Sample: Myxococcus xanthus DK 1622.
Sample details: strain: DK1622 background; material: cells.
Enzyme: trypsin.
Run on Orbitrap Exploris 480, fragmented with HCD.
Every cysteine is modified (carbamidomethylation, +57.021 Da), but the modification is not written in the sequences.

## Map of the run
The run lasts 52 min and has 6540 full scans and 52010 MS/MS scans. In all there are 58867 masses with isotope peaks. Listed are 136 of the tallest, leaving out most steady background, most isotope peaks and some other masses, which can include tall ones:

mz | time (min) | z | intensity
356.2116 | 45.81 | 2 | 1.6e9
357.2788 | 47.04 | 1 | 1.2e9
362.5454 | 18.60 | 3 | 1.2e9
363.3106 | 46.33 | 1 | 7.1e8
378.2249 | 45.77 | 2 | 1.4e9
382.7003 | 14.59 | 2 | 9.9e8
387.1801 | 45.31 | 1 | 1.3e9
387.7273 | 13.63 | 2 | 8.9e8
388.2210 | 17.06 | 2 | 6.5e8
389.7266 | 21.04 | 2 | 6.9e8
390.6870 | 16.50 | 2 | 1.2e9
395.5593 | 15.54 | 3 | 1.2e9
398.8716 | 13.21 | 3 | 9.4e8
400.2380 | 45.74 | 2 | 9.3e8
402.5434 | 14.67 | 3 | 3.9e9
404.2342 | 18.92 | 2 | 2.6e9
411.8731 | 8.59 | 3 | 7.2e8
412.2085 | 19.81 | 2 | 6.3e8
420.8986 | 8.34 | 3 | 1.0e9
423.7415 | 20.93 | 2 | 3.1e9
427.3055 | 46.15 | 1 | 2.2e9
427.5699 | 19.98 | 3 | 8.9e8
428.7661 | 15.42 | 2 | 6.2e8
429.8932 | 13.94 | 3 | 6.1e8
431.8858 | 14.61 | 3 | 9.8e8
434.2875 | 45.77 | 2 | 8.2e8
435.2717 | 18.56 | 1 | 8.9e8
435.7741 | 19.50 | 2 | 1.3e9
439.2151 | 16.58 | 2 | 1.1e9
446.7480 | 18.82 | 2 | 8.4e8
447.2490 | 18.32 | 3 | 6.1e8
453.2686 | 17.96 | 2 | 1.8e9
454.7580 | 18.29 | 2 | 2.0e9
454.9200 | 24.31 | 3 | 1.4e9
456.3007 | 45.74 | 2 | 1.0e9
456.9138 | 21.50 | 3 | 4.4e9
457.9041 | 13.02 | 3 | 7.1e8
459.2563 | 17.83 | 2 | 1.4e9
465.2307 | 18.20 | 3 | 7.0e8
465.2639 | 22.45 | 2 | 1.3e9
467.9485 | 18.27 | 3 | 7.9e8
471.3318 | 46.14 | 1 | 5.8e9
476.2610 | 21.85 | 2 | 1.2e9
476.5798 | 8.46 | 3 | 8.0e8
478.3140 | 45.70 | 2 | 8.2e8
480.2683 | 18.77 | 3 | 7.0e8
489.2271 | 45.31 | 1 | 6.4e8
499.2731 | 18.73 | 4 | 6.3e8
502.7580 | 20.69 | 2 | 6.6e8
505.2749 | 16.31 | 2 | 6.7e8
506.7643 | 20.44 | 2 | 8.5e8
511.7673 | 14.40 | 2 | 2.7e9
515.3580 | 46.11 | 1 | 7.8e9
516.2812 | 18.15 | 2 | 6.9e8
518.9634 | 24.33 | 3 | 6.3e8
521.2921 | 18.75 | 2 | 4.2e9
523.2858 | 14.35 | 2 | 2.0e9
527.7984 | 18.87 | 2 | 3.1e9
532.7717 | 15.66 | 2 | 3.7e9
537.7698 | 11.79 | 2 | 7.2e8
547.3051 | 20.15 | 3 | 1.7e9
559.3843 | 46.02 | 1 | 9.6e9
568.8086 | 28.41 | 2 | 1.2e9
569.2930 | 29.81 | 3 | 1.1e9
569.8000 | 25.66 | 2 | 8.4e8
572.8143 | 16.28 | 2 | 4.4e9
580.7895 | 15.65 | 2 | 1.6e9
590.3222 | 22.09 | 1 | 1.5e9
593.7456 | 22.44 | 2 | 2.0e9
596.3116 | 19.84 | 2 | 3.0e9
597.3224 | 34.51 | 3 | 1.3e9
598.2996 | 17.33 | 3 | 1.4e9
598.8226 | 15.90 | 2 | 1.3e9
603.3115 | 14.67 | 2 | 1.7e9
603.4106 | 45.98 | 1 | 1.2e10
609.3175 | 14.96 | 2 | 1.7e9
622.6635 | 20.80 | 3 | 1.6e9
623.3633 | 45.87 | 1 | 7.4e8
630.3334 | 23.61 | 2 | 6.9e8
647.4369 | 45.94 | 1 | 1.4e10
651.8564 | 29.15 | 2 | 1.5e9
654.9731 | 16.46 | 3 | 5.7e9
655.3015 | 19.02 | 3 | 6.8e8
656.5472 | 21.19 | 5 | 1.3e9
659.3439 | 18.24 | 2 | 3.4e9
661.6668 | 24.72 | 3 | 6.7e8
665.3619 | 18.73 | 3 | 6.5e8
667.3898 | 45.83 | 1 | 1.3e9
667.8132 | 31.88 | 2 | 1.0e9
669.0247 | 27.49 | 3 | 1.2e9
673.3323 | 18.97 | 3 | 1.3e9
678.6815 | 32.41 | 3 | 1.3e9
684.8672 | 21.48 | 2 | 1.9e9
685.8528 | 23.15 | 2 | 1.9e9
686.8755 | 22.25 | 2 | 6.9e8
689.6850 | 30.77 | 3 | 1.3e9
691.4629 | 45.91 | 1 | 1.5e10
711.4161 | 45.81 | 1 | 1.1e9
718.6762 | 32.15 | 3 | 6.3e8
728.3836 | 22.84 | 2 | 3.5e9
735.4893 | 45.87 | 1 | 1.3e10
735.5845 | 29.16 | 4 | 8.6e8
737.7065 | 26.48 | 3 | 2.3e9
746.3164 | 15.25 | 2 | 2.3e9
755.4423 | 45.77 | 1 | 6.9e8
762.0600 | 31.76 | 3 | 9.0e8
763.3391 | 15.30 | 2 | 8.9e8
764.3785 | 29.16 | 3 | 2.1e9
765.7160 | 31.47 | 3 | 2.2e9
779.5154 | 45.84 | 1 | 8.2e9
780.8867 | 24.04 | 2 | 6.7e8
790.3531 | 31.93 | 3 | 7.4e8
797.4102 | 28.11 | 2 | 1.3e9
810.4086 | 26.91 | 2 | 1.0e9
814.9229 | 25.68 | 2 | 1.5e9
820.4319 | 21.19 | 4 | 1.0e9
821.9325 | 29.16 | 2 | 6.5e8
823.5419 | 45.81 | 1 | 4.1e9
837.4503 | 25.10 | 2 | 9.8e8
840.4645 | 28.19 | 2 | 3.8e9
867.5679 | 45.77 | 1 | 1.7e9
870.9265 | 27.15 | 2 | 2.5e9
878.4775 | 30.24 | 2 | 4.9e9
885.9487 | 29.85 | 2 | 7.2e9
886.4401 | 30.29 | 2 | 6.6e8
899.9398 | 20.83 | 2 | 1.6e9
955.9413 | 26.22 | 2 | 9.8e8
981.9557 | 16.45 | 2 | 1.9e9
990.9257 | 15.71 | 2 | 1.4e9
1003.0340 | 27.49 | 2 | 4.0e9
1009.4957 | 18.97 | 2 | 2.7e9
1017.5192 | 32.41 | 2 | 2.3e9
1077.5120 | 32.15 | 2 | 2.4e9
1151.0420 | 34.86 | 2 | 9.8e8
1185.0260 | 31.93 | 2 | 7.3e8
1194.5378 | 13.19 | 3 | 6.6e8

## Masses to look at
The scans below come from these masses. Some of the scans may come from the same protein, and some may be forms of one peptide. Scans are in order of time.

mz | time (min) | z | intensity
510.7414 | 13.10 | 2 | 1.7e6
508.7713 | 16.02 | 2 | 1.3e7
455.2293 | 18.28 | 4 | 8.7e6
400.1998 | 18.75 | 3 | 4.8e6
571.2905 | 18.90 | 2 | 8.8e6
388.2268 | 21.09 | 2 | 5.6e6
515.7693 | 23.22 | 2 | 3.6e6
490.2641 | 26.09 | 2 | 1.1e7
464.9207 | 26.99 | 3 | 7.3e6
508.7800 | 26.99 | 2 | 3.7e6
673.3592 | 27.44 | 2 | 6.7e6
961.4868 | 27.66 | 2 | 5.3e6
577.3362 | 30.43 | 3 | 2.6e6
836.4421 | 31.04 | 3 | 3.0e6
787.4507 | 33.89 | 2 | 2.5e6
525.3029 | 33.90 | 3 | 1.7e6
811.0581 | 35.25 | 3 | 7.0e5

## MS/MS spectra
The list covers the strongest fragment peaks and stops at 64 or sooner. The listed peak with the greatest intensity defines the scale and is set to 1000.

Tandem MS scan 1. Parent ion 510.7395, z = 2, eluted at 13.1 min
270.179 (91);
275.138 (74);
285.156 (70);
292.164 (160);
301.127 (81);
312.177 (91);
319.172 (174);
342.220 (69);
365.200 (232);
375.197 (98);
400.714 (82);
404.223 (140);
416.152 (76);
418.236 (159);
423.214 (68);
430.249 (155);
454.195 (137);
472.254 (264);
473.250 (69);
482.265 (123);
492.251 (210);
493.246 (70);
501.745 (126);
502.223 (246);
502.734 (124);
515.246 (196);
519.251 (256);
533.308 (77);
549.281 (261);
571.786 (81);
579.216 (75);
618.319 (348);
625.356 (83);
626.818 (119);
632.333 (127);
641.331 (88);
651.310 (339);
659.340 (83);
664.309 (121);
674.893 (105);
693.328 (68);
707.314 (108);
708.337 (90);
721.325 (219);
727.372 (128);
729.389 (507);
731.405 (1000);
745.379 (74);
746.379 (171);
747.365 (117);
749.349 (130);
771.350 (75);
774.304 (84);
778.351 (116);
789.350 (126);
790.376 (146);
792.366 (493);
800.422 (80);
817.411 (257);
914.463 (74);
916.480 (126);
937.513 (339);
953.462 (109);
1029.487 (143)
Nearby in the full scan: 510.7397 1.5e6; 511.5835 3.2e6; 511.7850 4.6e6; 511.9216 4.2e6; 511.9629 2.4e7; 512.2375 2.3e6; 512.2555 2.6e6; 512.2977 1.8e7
Ions assigned: 319.17 = y3 +SGR; 418.24 = y4 +V; 549.28 = y5 +M; 664.31 = y6 +D; 721.33 = y7 +G; 792.37 = y8 +A; 789.35 = b8; 454.20 = b5-H2O; 501.75 = parent-H2O(2+); 502.22 = parent-NH3(2+)
Peptide matches:
* EVAGDMVSGR: 90%

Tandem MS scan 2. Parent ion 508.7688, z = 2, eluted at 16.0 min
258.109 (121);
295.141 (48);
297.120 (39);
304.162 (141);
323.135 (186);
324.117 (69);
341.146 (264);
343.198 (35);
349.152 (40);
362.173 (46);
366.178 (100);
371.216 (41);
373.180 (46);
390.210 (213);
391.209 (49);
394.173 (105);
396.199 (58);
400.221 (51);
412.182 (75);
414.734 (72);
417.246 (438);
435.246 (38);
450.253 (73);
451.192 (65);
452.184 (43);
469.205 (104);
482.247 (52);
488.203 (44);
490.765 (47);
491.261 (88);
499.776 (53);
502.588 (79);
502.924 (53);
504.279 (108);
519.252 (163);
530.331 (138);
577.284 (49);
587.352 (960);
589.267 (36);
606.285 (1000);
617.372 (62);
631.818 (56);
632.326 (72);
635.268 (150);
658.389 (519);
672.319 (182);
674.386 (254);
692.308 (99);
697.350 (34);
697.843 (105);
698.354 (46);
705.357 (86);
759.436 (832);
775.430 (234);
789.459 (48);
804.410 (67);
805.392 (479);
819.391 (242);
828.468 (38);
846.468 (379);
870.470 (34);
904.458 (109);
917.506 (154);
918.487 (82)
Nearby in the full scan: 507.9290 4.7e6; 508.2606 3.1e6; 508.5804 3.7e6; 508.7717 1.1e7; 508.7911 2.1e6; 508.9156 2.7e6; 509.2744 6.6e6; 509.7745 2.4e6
Ions assigned: 304.16 = y2 +ER; 417.25 = y3 +L; 530.33 = y4 +I; 587.35 = y5 +G; 658.39 = y6 +A; 759.44 = y7 +T; 258.11 = b2 +EQ; 400.22 = y3-NH3; 371.22 = y7-H2O(2+); 870.47 = y8-NH3; 435.25 = y8-H2O(2+); 341.15 = b3-H2O; 412.18 = b4-H2O; 469.21 = b5-H2O
Peptide matches:
* EQTAGILER: 90%
Another precursor seems to contribute: VAATGLTVER (2+), giving 343.20 = b4; 504.28 = y4; 674.39 = y6; 775.43 = y7; 846.47 = y8; 917.51 = y9

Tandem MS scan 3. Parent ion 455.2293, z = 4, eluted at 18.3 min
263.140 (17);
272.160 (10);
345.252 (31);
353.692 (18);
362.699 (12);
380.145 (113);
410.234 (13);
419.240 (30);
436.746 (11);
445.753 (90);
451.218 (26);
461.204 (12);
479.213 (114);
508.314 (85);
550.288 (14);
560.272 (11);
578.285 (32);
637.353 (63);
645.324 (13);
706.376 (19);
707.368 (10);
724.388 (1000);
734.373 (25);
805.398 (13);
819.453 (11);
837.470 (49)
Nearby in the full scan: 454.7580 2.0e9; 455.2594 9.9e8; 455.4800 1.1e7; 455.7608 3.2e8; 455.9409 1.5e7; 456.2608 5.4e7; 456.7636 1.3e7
Ions assigned: no ion series assigned
Peptide matches: not identified
Some peaks fit a peptide that may have been co-isolated: ALSEYVVK (2+), giving 272.16 = b3; 345.25 = y3; 508.31 = y4; 637.35 = y5; 724.39 = y6; 837.47 = y7

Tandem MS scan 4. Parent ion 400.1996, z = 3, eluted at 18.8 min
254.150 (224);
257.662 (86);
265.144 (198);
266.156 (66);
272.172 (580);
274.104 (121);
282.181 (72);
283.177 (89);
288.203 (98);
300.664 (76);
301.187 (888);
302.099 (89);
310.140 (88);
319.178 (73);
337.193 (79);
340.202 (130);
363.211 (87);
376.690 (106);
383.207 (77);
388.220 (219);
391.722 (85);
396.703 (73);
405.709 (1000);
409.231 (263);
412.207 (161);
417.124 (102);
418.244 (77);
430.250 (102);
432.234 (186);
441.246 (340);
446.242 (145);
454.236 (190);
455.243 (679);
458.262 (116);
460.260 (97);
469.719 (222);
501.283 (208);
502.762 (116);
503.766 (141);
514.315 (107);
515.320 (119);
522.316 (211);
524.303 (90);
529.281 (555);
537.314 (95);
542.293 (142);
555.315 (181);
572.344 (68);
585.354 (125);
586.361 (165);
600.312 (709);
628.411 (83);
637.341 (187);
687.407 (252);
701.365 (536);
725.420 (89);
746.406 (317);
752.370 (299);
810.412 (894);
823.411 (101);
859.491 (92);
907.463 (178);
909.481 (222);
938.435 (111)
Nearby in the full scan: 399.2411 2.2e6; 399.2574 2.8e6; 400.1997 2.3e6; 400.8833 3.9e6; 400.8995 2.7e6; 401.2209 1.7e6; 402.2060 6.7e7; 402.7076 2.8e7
Ions assigned: 272.17 = y2 +PR; 409.23 = y3 +H; 522.32 = y4 +L; 637.34 = y5 +D; 319.18 = y5(2+); 752.37 = y6 +D; 376.69 = y6(2+); 823.41 = y7 +A; 412.21 = y7(2+); 938.44 = y8 +D; 469.72 = y8(2+)
Peptide matches:
* FIDADDLHPR: 99%
Another precursor seems to contribute: KHASLTGDVPPPPAAPPDVK (5+), giving 458.26 = y4; 537.31 = b5; 555.32 = y5; 810.41 = b8; 909.48 = b9

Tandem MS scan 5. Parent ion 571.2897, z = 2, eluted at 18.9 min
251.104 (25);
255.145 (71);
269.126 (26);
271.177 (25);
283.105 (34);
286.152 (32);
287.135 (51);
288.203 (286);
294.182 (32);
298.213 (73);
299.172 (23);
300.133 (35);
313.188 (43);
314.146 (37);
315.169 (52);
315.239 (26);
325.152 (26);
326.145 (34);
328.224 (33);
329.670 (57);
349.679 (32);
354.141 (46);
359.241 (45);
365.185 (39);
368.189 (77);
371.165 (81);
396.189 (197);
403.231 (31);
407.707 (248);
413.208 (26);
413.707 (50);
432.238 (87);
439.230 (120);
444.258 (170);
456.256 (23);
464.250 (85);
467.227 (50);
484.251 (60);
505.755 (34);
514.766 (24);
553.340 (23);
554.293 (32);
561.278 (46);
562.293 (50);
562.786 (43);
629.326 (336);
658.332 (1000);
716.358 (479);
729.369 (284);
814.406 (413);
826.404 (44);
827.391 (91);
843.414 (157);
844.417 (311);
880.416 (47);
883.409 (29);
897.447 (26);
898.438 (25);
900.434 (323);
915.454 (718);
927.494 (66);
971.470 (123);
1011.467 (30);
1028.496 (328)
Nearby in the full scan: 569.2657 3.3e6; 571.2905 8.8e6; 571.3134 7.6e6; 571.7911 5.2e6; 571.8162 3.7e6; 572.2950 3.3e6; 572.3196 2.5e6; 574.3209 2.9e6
Ions assigned: 432.24 = y3 +WAR; 561.28 = y4 +E; 658.33 = y5 +P; 329.67 = y5(2+); 729.37 = y6 +A; 365.19 = y6(2+); 843.41 = y7 +N; 900.43 = y8 +G; 971.47 = y9 +A; 1028.50 = y10 +G; 299.17 = b4; 484.25 = b6 +NA; 883.41 = y8-NH3; 1011.47 = y10-NH3; 396.19 = b5-NH3; 467.23 = b6-NH3; 271.18 = a4; 456.26 = a6; 562.29 = parent-H2O(2+); 300.13 = internal GAGN; 314.15 = internal AGNA
Peptide matches:
* LGAGNAPEWAR: 99%
Another precursor seems to contribute: LLAQSPEDLR (2+), giving 288.20 = y2; 298.21 = b3; 403.23 = y3; 629.33 = y5; 716.36 = y6; 844.42 = y7; 915.45 = y8

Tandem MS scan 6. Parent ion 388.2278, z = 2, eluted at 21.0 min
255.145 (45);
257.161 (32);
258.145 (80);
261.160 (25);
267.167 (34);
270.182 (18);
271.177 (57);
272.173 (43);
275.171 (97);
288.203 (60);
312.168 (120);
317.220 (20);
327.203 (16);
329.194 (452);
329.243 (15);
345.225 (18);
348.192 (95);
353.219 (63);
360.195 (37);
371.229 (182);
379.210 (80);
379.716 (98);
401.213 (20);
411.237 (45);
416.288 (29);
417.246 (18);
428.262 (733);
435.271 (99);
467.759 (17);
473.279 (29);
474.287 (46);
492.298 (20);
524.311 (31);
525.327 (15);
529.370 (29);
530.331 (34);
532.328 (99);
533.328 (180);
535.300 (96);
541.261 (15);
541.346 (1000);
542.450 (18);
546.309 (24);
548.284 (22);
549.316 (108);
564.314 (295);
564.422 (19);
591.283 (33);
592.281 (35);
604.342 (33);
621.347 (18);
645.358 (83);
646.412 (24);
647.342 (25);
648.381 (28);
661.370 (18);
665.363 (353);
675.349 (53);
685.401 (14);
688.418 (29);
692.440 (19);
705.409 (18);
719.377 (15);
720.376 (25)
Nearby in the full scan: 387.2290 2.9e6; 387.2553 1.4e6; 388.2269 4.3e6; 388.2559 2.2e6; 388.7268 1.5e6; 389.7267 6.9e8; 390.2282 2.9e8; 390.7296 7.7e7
Ions assigned: 272.17 = y2 +PR; 329.19 = y3 +G; 428.26 = y4 +V; 541.35 = y5 +L; 271.18 = y5(2+); 688.42 = y6 +F; 348.19 = b3 +SFL; 255.15 = y2-NH3; 312.17 = y3-NH3; 411.24 = y4-NH3; 379.72 = parent-NH3(2+); 261.16 = internal FL; 270.18 = internal LVG
Peptide matches:
* SFLVGPR: 99%

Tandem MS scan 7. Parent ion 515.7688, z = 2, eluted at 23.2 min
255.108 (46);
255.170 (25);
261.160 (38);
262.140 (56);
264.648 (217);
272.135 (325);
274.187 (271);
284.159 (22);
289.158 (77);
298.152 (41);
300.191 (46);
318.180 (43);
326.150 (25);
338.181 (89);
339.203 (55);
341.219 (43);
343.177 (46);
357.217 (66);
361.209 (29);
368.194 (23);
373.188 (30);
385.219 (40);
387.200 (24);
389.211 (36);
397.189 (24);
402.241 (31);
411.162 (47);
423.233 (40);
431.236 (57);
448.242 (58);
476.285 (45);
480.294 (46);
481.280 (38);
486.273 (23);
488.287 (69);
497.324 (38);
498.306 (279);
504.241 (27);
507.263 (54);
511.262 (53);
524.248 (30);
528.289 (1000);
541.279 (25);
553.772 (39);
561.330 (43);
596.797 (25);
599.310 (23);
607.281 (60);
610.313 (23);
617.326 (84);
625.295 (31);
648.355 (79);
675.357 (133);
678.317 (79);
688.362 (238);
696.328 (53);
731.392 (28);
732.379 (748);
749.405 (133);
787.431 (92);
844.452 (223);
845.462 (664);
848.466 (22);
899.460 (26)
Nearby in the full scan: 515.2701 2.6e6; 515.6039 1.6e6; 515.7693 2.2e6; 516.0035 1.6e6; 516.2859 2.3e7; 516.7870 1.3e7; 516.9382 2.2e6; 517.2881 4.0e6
Ions assigned: 274.19 = y2 +VR; 389.21 = y3 +D; 488.29 = y4 +V; 617.33 = y5 +E; 688.36 = y6 +A; 787.43 = y7 +V; 844.45 = y8 +G; 343.18 = b3 +WGV; 599.31 = y5-H2O
Peptide matches:
* WGVAEVDVR: 99%
Another precursor seems to contribute: SVLGFPGAQR (2+), giving 300.19 = b3; 431.24 = y4; 528.29 = y5; 675.36 = y6; 732.38 = y7; 845.46 = y8

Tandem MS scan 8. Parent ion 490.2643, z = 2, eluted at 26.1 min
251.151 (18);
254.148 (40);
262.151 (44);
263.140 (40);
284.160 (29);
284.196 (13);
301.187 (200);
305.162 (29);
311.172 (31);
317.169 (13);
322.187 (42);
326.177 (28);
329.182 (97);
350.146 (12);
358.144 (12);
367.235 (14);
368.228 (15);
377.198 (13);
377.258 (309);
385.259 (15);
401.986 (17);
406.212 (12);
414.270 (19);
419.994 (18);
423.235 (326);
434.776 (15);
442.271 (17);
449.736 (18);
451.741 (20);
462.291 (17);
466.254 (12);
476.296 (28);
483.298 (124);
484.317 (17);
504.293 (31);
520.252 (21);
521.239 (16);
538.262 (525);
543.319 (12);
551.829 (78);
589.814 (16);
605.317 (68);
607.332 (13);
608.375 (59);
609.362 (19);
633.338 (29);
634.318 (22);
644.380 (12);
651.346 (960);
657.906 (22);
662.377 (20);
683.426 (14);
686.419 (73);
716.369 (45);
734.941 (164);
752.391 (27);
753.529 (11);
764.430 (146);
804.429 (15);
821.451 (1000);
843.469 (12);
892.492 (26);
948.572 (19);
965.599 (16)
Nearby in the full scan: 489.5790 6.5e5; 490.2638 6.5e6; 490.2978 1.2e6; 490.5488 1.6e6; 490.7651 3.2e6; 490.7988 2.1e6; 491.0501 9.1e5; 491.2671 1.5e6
Ions assigned: 322.19 = y2 +FR; 423.24 = y3 +T; 538.26 = y4 +D; 651.35 = y5 +L; 326.18 = y5(2+); 764.43 = y6 +L; 821.45 = y7 +G; 892.49 = y8 +A; 329.18 = b4; 442.27 = b5 +L; 305.16 = y2-NH3; 406.21 = y3-NH3; 520.25 = y4-H2O; 521.24 = y4-NH3; 633.34 = y5-H2O; 634.32 = y5-NH3; 317.17 = y5-H2O(2+); 804.43 = y7-NH3; 311.17 = b4-H2O; 301.19 = a4; 414.27 = a5; 284.20 = internal GLL
Peptide matches:
* SAGLLDTFR: 99%

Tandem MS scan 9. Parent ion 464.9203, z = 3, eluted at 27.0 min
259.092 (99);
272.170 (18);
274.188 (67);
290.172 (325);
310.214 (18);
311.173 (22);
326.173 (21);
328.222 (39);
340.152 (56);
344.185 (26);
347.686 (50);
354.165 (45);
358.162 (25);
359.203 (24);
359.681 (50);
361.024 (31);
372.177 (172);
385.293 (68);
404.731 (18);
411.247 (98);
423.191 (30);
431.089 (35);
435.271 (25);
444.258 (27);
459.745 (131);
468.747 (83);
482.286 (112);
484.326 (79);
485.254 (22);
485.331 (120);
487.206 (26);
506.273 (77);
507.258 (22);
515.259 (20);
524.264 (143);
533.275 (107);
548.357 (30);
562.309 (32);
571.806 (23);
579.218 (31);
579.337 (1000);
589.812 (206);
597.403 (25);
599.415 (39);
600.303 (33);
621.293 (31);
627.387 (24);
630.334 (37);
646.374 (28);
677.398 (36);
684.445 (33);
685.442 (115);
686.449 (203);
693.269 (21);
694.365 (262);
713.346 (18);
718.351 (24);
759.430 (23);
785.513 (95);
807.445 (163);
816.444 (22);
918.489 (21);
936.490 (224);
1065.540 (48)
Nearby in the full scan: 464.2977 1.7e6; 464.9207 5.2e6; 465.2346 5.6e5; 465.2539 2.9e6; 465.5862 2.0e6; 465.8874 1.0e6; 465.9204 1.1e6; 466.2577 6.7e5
Ions assigned: 274.19 = y2 +VR; 411.25 = y3 +H; 482.29 = y4 +A; 579.34 = y5 +P; 290.17 = y5(2+); 694.37 = y6 +D; 347.69 = y6(2+); 807.45 = y7 +L; 936.49 = y8 +E; 468.75 = y8(2+); 1065.54 = y9 +E; 533.28 = y9(2+); 589.81 = y10(2+) +L; 328.22 = b3 +TLL; 562.31 = y5-NH3; 918.49 = y8-H2O; 459.75 = y8-H2O(2+); 524.26 = y9-H2O(2+); 310.21 = b3-H2O; 259.09 = internal EE; 326.17 = internal LDP; 340.15 = internal ELD-H2O; 354.17 = internal LEE-H2O; 358.16 = internal ELD; 372.18 = internal LEE; 487.21 = internal EELD
Peptide matches:
* TLLEELDPAHVR: 99%
Another precursor seems to contribute: ALHLLEPDFSPR (3+), giving 272.17 = y2; 359.20 = y3; 435.27 = b4; 506.27 = y4; 548.36 = b5; 677.40 = b6; 718.35 = y6

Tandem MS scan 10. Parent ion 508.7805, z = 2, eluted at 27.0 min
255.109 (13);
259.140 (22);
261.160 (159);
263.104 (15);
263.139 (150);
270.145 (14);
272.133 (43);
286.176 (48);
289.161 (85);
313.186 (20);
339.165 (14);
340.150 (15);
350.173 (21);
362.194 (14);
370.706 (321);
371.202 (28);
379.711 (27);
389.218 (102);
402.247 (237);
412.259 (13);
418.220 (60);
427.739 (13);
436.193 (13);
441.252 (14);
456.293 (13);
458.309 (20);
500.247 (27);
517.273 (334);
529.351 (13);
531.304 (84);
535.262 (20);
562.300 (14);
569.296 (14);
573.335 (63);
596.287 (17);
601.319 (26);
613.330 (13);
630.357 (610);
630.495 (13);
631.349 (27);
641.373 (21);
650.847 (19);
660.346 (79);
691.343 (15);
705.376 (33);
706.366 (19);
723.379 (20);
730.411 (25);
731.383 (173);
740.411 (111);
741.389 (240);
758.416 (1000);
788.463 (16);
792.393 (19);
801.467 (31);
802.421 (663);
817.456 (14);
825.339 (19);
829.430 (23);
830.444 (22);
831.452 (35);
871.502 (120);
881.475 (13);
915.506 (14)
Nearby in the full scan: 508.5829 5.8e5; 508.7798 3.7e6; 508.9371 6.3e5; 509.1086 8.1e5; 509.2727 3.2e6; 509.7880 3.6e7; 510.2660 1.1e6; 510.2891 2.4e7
Ions assigned: 418.22 = y3 +GWR; 531.30 = y4 +L; 660.35 = y5 +E; 731.38 = y6 +A; 802.42 = y7 +A; 915.51 = y8 +L; 286.18 = b3 +TLA
Peptide matches:
* TLAAELGWR: 99%

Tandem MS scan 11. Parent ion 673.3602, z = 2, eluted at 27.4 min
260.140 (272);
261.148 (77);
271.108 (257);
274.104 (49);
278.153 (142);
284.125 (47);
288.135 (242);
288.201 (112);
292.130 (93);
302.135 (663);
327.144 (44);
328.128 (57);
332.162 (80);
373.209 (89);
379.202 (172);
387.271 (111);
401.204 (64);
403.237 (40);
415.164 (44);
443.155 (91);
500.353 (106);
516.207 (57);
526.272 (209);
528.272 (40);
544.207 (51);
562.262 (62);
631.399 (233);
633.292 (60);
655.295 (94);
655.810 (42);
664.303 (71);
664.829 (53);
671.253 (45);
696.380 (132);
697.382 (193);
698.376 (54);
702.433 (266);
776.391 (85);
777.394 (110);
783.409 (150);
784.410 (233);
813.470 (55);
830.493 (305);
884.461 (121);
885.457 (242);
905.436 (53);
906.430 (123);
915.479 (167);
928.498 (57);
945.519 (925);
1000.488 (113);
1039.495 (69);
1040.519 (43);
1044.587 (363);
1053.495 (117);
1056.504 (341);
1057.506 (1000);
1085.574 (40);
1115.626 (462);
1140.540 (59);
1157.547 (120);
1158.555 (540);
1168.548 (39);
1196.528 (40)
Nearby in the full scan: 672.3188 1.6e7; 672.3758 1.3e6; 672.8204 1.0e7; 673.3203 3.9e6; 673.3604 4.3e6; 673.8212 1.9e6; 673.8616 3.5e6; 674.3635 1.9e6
Ions assigned: 288.20 = y2 +IR; 387.27 = y3 +V; 500.35 = y4 +L; 631.40 = y5 +M; 702.43 = y6 +A; 830.49 = y7 +Q; 945.52 = y8 +D; 1044.59 = y9 +V; 1115.63 = y10 +A; 302.14 = b3 +TEA; 401.20 = b4 +V; 813.47 = y7-NH3; 928.50 = y8-NH3; 284.13 = b3-H2O; 373.21 = a4
Peptide matches:
* TEAVDQAMLVIR: 99%
Another precursor seems to contribute: WTGDTSGIFTMK (2+), giving 278.15 = y2; 288.14 = b2; 379.20 = y3; 526.27 = y4; 696.38 = y6; 783.41 = y7; 884.46 = y8; 1056.50 = y10; 1157.55 = y11

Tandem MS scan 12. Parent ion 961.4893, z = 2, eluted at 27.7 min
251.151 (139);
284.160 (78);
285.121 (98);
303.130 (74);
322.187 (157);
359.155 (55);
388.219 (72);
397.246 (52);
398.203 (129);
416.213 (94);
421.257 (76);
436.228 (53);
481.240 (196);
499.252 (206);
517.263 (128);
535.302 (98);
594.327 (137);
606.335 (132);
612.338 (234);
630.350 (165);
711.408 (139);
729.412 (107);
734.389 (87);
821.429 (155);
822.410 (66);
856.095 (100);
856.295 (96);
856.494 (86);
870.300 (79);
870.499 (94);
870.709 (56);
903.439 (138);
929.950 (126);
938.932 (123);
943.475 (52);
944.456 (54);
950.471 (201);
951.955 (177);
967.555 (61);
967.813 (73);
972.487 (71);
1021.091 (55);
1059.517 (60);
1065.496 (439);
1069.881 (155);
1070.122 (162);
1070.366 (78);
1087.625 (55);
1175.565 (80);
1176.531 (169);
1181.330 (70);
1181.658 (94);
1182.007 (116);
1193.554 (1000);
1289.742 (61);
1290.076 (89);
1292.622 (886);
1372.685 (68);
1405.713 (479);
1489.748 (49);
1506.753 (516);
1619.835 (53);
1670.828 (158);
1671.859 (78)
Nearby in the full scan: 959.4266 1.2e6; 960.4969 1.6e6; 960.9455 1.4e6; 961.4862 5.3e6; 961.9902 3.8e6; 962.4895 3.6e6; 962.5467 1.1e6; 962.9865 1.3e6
Ions assigned: 322.19 = y2 +FR; 421.26 = y3 +V; 535.30 = y4 +N; 606.34 = y5 +A; 734.39 = y6 +Q; 821.43 = y7 +S; 950.47 = y8 +E; 1065.50 = y9 +D; 1193.55 = y10 +Q; 1292.62 = y11 +V; 1405.71 = y12 +L; 1506.75 = y13 +T; 1619.84 = y14 +L; 303.13 = b4; 416.21 = b5 +L; 517.26 = b6 +T; 630.35 = b7 +L; 729.41 = b8 +V; 972.49 = b10 +QD; 1176.53 = y10-NH3; 1489.75 = y13-NH3; 285.12 = b4-H2O; 398.20 = b5-H2O; 499.25 = b6-H2O; 612.34 = b7-H2O; 711.41 = b8-H2O; 388.22 = a5
Peptide matches:
* SGASLTLVQDESQANVFR: 90%

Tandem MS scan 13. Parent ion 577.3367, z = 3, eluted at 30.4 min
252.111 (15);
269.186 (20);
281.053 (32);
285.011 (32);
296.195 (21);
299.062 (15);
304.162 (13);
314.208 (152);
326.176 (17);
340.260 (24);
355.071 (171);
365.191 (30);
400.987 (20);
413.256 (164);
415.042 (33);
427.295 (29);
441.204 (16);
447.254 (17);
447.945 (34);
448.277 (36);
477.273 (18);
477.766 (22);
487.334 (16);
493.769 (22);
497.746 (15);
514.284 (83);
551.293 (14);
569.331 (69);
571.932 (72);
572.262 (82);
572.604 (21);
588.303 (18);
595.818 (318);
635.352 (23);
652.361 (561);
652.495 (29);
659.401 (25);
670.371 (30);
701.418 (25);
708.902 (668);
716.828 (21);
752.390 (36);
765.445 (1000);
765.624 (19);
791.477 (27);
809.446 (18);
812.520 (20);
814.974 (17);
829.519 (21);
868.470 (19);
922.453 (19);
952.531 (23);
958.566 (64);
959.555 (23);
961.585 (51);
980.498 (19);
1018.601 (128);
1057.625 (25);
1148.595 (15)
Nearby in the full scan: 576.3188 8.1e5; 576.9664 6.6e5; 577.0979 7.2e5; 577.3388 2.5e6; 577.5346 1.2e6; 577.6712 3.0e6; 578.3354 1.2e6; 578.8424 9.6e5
Ions assigned: 413.26 = y7(2+); 514.28 = y9(2+) +SD; 595.82 = y10(2+) +Y; 652.36 = y11(2+) +L; 708.90 = y12(2+) +L; 765.45 = y13(2+) +I; 814.97 = y14(2+) +V; 314.21 = b3 +TVI; 427.30 = b4 +L; 296.20 = b3-H2O; 340.26 = internal ILL; 477.27 = internal LLYS
Peptide matches:
* TVILLYSDVLGPQRR: 99%

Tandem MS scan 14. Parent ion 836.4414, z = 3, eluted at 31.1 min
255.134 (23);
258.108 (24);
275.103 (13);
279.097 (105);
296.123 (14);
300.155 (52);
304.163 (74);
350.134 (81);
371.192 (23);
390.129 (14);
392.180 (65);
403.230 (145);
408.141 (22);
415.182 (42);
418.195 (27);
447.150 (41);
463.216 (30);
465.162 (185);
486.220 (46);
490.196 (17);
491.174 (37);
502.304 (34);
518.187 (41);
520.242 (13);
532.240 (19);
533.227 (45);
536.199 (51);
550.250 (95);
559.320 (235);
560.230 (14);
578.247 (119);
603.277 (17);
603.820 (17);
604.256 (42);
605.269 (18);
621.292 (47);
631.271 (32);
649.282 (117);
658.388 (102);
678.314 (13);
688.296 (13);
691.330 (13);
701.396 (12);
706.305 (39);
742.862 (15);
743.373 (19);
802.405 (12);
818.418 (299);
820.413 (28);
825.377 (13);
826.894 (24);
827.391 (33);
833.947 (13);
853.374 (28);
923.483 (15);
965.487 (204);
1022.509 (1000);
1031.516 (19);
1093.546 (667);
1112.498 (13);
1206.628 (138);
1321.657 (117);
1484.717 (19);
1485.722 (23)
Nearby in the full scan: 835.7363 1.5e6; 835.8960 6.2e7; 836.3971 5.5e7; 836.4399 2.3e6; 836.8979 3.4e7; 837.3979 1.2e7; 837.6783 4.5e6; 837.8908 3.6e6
Ions assigned: no ion series assigned
Peptide matches: no reliable match
Some peaks fit a peptide that may have been co-isolated: GEYDLAGFCVGVVER (2+), giving 304.16 = y2; 350.13 = b3; 403.23 = y3; 465.16 = b4; 559.32 = y5; 578.25 = b5; 649.28 = b6; 658.39 = y6; 706.31 = b7; 818.42 = y7; 853.37 = b8; 965.49 = y8; 1022.51 = y9; 1093.55 = y10; 1206.63 = y11; 1321.66 = y12; 1484.72 = y13

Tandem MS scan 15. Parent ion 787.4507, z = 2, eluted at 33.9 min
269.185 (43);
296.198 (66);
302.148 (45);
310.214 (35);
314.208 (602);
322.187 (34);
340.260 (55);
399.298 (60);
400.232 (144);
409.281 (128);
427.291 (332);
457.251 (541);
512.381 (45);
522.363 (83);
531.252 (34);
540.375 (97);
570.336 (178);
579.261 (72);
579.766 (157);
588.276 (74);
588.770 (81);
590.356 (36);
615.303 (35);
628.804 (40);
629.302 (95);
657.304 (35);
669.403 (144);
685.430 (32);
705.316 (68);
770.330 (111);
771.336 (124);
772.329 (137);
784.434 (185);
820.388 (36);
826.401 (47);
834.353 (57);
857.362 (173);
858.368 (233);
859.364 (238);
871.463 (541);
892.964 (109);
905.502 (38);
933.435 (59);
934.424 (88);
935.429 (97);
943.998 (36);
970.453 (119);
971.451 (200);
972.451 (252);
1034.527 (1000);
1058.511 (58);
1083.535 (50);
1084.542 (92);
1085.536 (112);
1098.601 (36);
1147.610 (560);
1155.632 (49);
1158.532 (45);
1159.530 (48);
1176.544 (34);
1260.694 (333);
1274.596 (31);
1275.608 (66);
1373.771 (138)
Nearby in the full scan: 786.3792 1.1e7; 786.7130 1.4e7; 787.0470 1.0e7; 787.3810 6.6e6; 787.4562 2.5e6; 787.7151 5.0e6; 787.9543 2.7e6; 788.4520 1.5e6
Ions assigned: 400.23 = y3 +PQR; 457.25 = y4 +G; 570.34 = y5 +L; 669.40 = y6 +V; 784.43 = y7 +D; 871.46 = y8 +S; 1034.53 = y9 +Y; 1147.61 = y10 +L; 1260.69 = y11 +L; 1373.77 = y12 +I; 314.21 = b3 +TVI; 427.29 = b4 +L; 540.38 = b5 +L; 905.50 = b8 +YSD; 296.20 = b3-H2O; 409.28 = b4-H2O; 522.36 = b5-H2O; 685.43 = b6-H2O; 399.30 = a4; 512.38 = a5; 340.26 = internal ILL
Peptide matches:
* TVILLYSDVLGPQR: 99%
Another precursor seems to contribute: YADQDKVNPGSVILSGEMMFR (3+), giving 322.19 = y2; 770.33 = y6; 820.39 = b7; 857.36 = y7; 934.42 = b8; 970.45 = y8; 1083.54 = y9; 1274.60 = b12

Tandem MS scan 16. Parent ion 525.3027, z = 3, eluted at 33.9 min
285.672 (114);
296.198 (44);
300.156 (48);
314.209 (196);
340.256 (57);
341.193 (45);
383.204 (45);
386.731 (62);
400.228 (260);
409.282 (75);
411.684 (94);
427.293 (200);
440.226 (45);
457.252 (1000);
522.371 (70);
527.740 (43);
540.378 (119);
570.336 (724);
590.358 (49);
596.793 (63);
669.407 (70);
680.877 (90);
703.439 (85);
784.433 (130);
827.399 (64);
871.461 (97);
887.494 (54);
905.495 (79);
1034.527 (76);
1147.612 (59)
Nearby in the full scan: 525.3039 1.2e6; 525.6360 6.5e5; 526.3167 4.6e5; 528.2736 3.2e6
Same neutral mass as scan 15, in a different charge state and at about the same time. Shared peaks include scan 15's y3, y4, y5, y6, y7, y8, y9 and y10.
Ions assigned: 400.23 = y3 +PQR; 457.25 = y4 +G; 570.34 = y5 +L; 285.67 = y5(2+); 669.41 = y6 +V; 784.43 = y7 +D; 871.46 = y8 +S; 1034.53 = y9 +Y; 1147.61 = y10 +L; 314.21 = b3 +TVI; 427.29 = b4 +L; 540.38 = b5 +L; 703.44 = b6 +Y; 905.50 = b8 +SD; 383.20 = y3-NH3; 440.23 = y4-NH3; 296.20 = b3-H2O; 409.28 = b4-H2O; 522.37 = b5-H2O; 887.49 = b8-H2O
Peptide matches:
* TVILLYSDVLGPQR: 99%

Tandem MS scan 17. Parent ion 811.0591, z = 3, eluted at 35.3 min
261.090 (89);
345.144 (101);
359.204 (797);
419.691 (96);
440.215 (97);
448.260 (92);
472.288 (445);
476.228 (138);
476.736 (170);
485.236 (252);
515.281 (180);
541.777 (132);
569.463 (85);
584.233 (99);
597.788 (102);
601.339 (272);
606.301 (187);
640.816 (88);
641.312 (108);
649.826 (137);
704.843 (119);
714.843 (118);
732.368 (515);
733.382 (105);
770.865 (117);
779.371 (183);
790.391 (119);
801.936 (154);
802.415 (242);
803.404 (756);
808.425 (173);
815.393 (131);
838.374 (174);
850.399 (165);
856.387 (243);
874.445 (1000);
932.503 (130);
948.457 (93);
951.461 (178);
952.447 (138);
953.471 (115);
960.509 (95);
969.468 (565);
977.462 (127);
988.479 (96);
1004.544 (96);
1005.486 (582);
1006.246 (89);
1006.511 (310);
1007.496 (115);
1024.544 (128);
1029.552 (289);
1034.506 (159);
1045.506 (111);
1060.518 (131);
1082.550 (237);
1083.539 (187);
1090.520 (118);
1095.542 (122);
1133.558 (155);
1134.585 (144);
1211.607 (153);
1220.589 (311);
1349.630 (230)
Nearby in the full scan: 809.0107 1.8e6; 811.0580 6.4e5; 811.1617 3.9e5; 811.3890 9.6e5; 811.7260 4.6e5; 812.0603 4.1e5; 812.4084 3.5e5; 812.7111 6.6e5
Ions assigned: 359.20 = y3 +PSR; 472.29 = y4 +L; 601.34 = y5 +E; 732.37 = y6 +M; 803.40 = y7 +A; 874.45 = y8 +A; 1005.49 = y9 +M; 1133.56 = y10 +Q; 1220.59 = y11 +S; 1349.63 = y12 +E; 856.39 = b8; 969.47 = b9 +L; 485.24 = b9(2+); 1082.55 = b10 +L; 541.78 = b10(2+); 1211.61 = b11 +E; 606.30 = b11(2+); 649.83 = b12(2+) +S; 779.37 = b14(2+) +QM; 850.40 = b16(2+) +AA; 584.23 = b5-NH3; 838.37 = b8-H2O; 419.69 = b8-H2O(2+); 951.46 = b9-H2O; 952.45 = b9-NH3; 476.23 = b9-H2O(2+); 597.79 = b11-NH3(2+); 640.82 = b12-H2O(2+); 641.31 = b12-NH3(2+); 704.84 = b13-H2O(2+); 770.87 = b14-NH3(2+); 261.09 = internal ME; 345.14 = internal ESQ
Peptide matches:
* QGHFMPASLLESQMAAMELPSR: 99%

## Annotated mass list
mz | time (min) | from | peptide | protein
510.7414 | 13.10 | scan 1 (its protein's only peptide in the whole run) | EVAGDMVSGR | Uncharacterized protein (Q1CYF4) (rests on one peptide)
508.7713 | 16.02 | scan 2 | EQTAGILER | Nucleotidyltransferase family protein (Q1DDG5)
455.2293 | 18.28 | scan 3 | unassigned | -
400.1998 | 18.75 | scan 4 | FIDADDLHPR | idnK
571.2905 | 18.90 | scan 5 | LGAGNAPEWAR | Nucleotidyltransferase family protein (Q1DDG5)
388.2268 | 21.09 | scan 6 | SFLVGPR | Lipoprotein (Q1CXU6)
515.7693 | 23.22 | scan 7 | WGVAEVDVR | secD
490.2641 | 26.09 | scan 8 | SAGLLDTFR | Nucleotidyltransferase family protein (Q1DDG5)
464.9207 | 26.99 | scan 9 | TLLEELDPAHVR | idnK
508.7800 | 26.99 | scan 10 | TLAAELGWR | idnK
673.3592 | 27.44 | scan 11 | TEAVDQAMLVIR | secD
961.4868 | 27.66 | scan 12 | SGASLTLVQDESQANVFR | secD
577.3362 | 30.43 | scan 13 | TVILLYSDVLGPQRR | Nucleotidyltransferase family protein (Q1DDG5)
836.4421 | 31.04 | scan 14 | unassigned | -
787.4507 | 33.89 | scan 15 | TVILLYSDVLGPQR | Nucleotidyltransferase family protein (Q1DDG5)
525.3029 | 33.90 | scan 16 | TVILLYSDVLGPQR | Nucleotidyltransferase family protein (Q1DDG5)
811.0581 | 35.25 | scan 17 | QGHFMPASLLESQMAAMELPSR | idnK

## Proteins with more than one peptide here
- Scans 2, 5, 8, 13, 15 and 16: 5 peptides of Nucleotidyltransferase family protein (MXAN_1047, Q1DDG5). These scans cover residues 30-38, 79-89 and 187-210 of its 351 residues.
- Scans 4, 9, 10 and 17: 4 peptides of Gluconokinase (idnK, Q1DEN9). These scans cover residues 19-37, 88-99 and 118-139 of its 162 residues.
- Scans 7, 11 and 12: 3 peptides of Protein translocase subunit SecD (secD, Q1D3B6). These scans cover residues 145-174 and 180-188 of its 590 residues.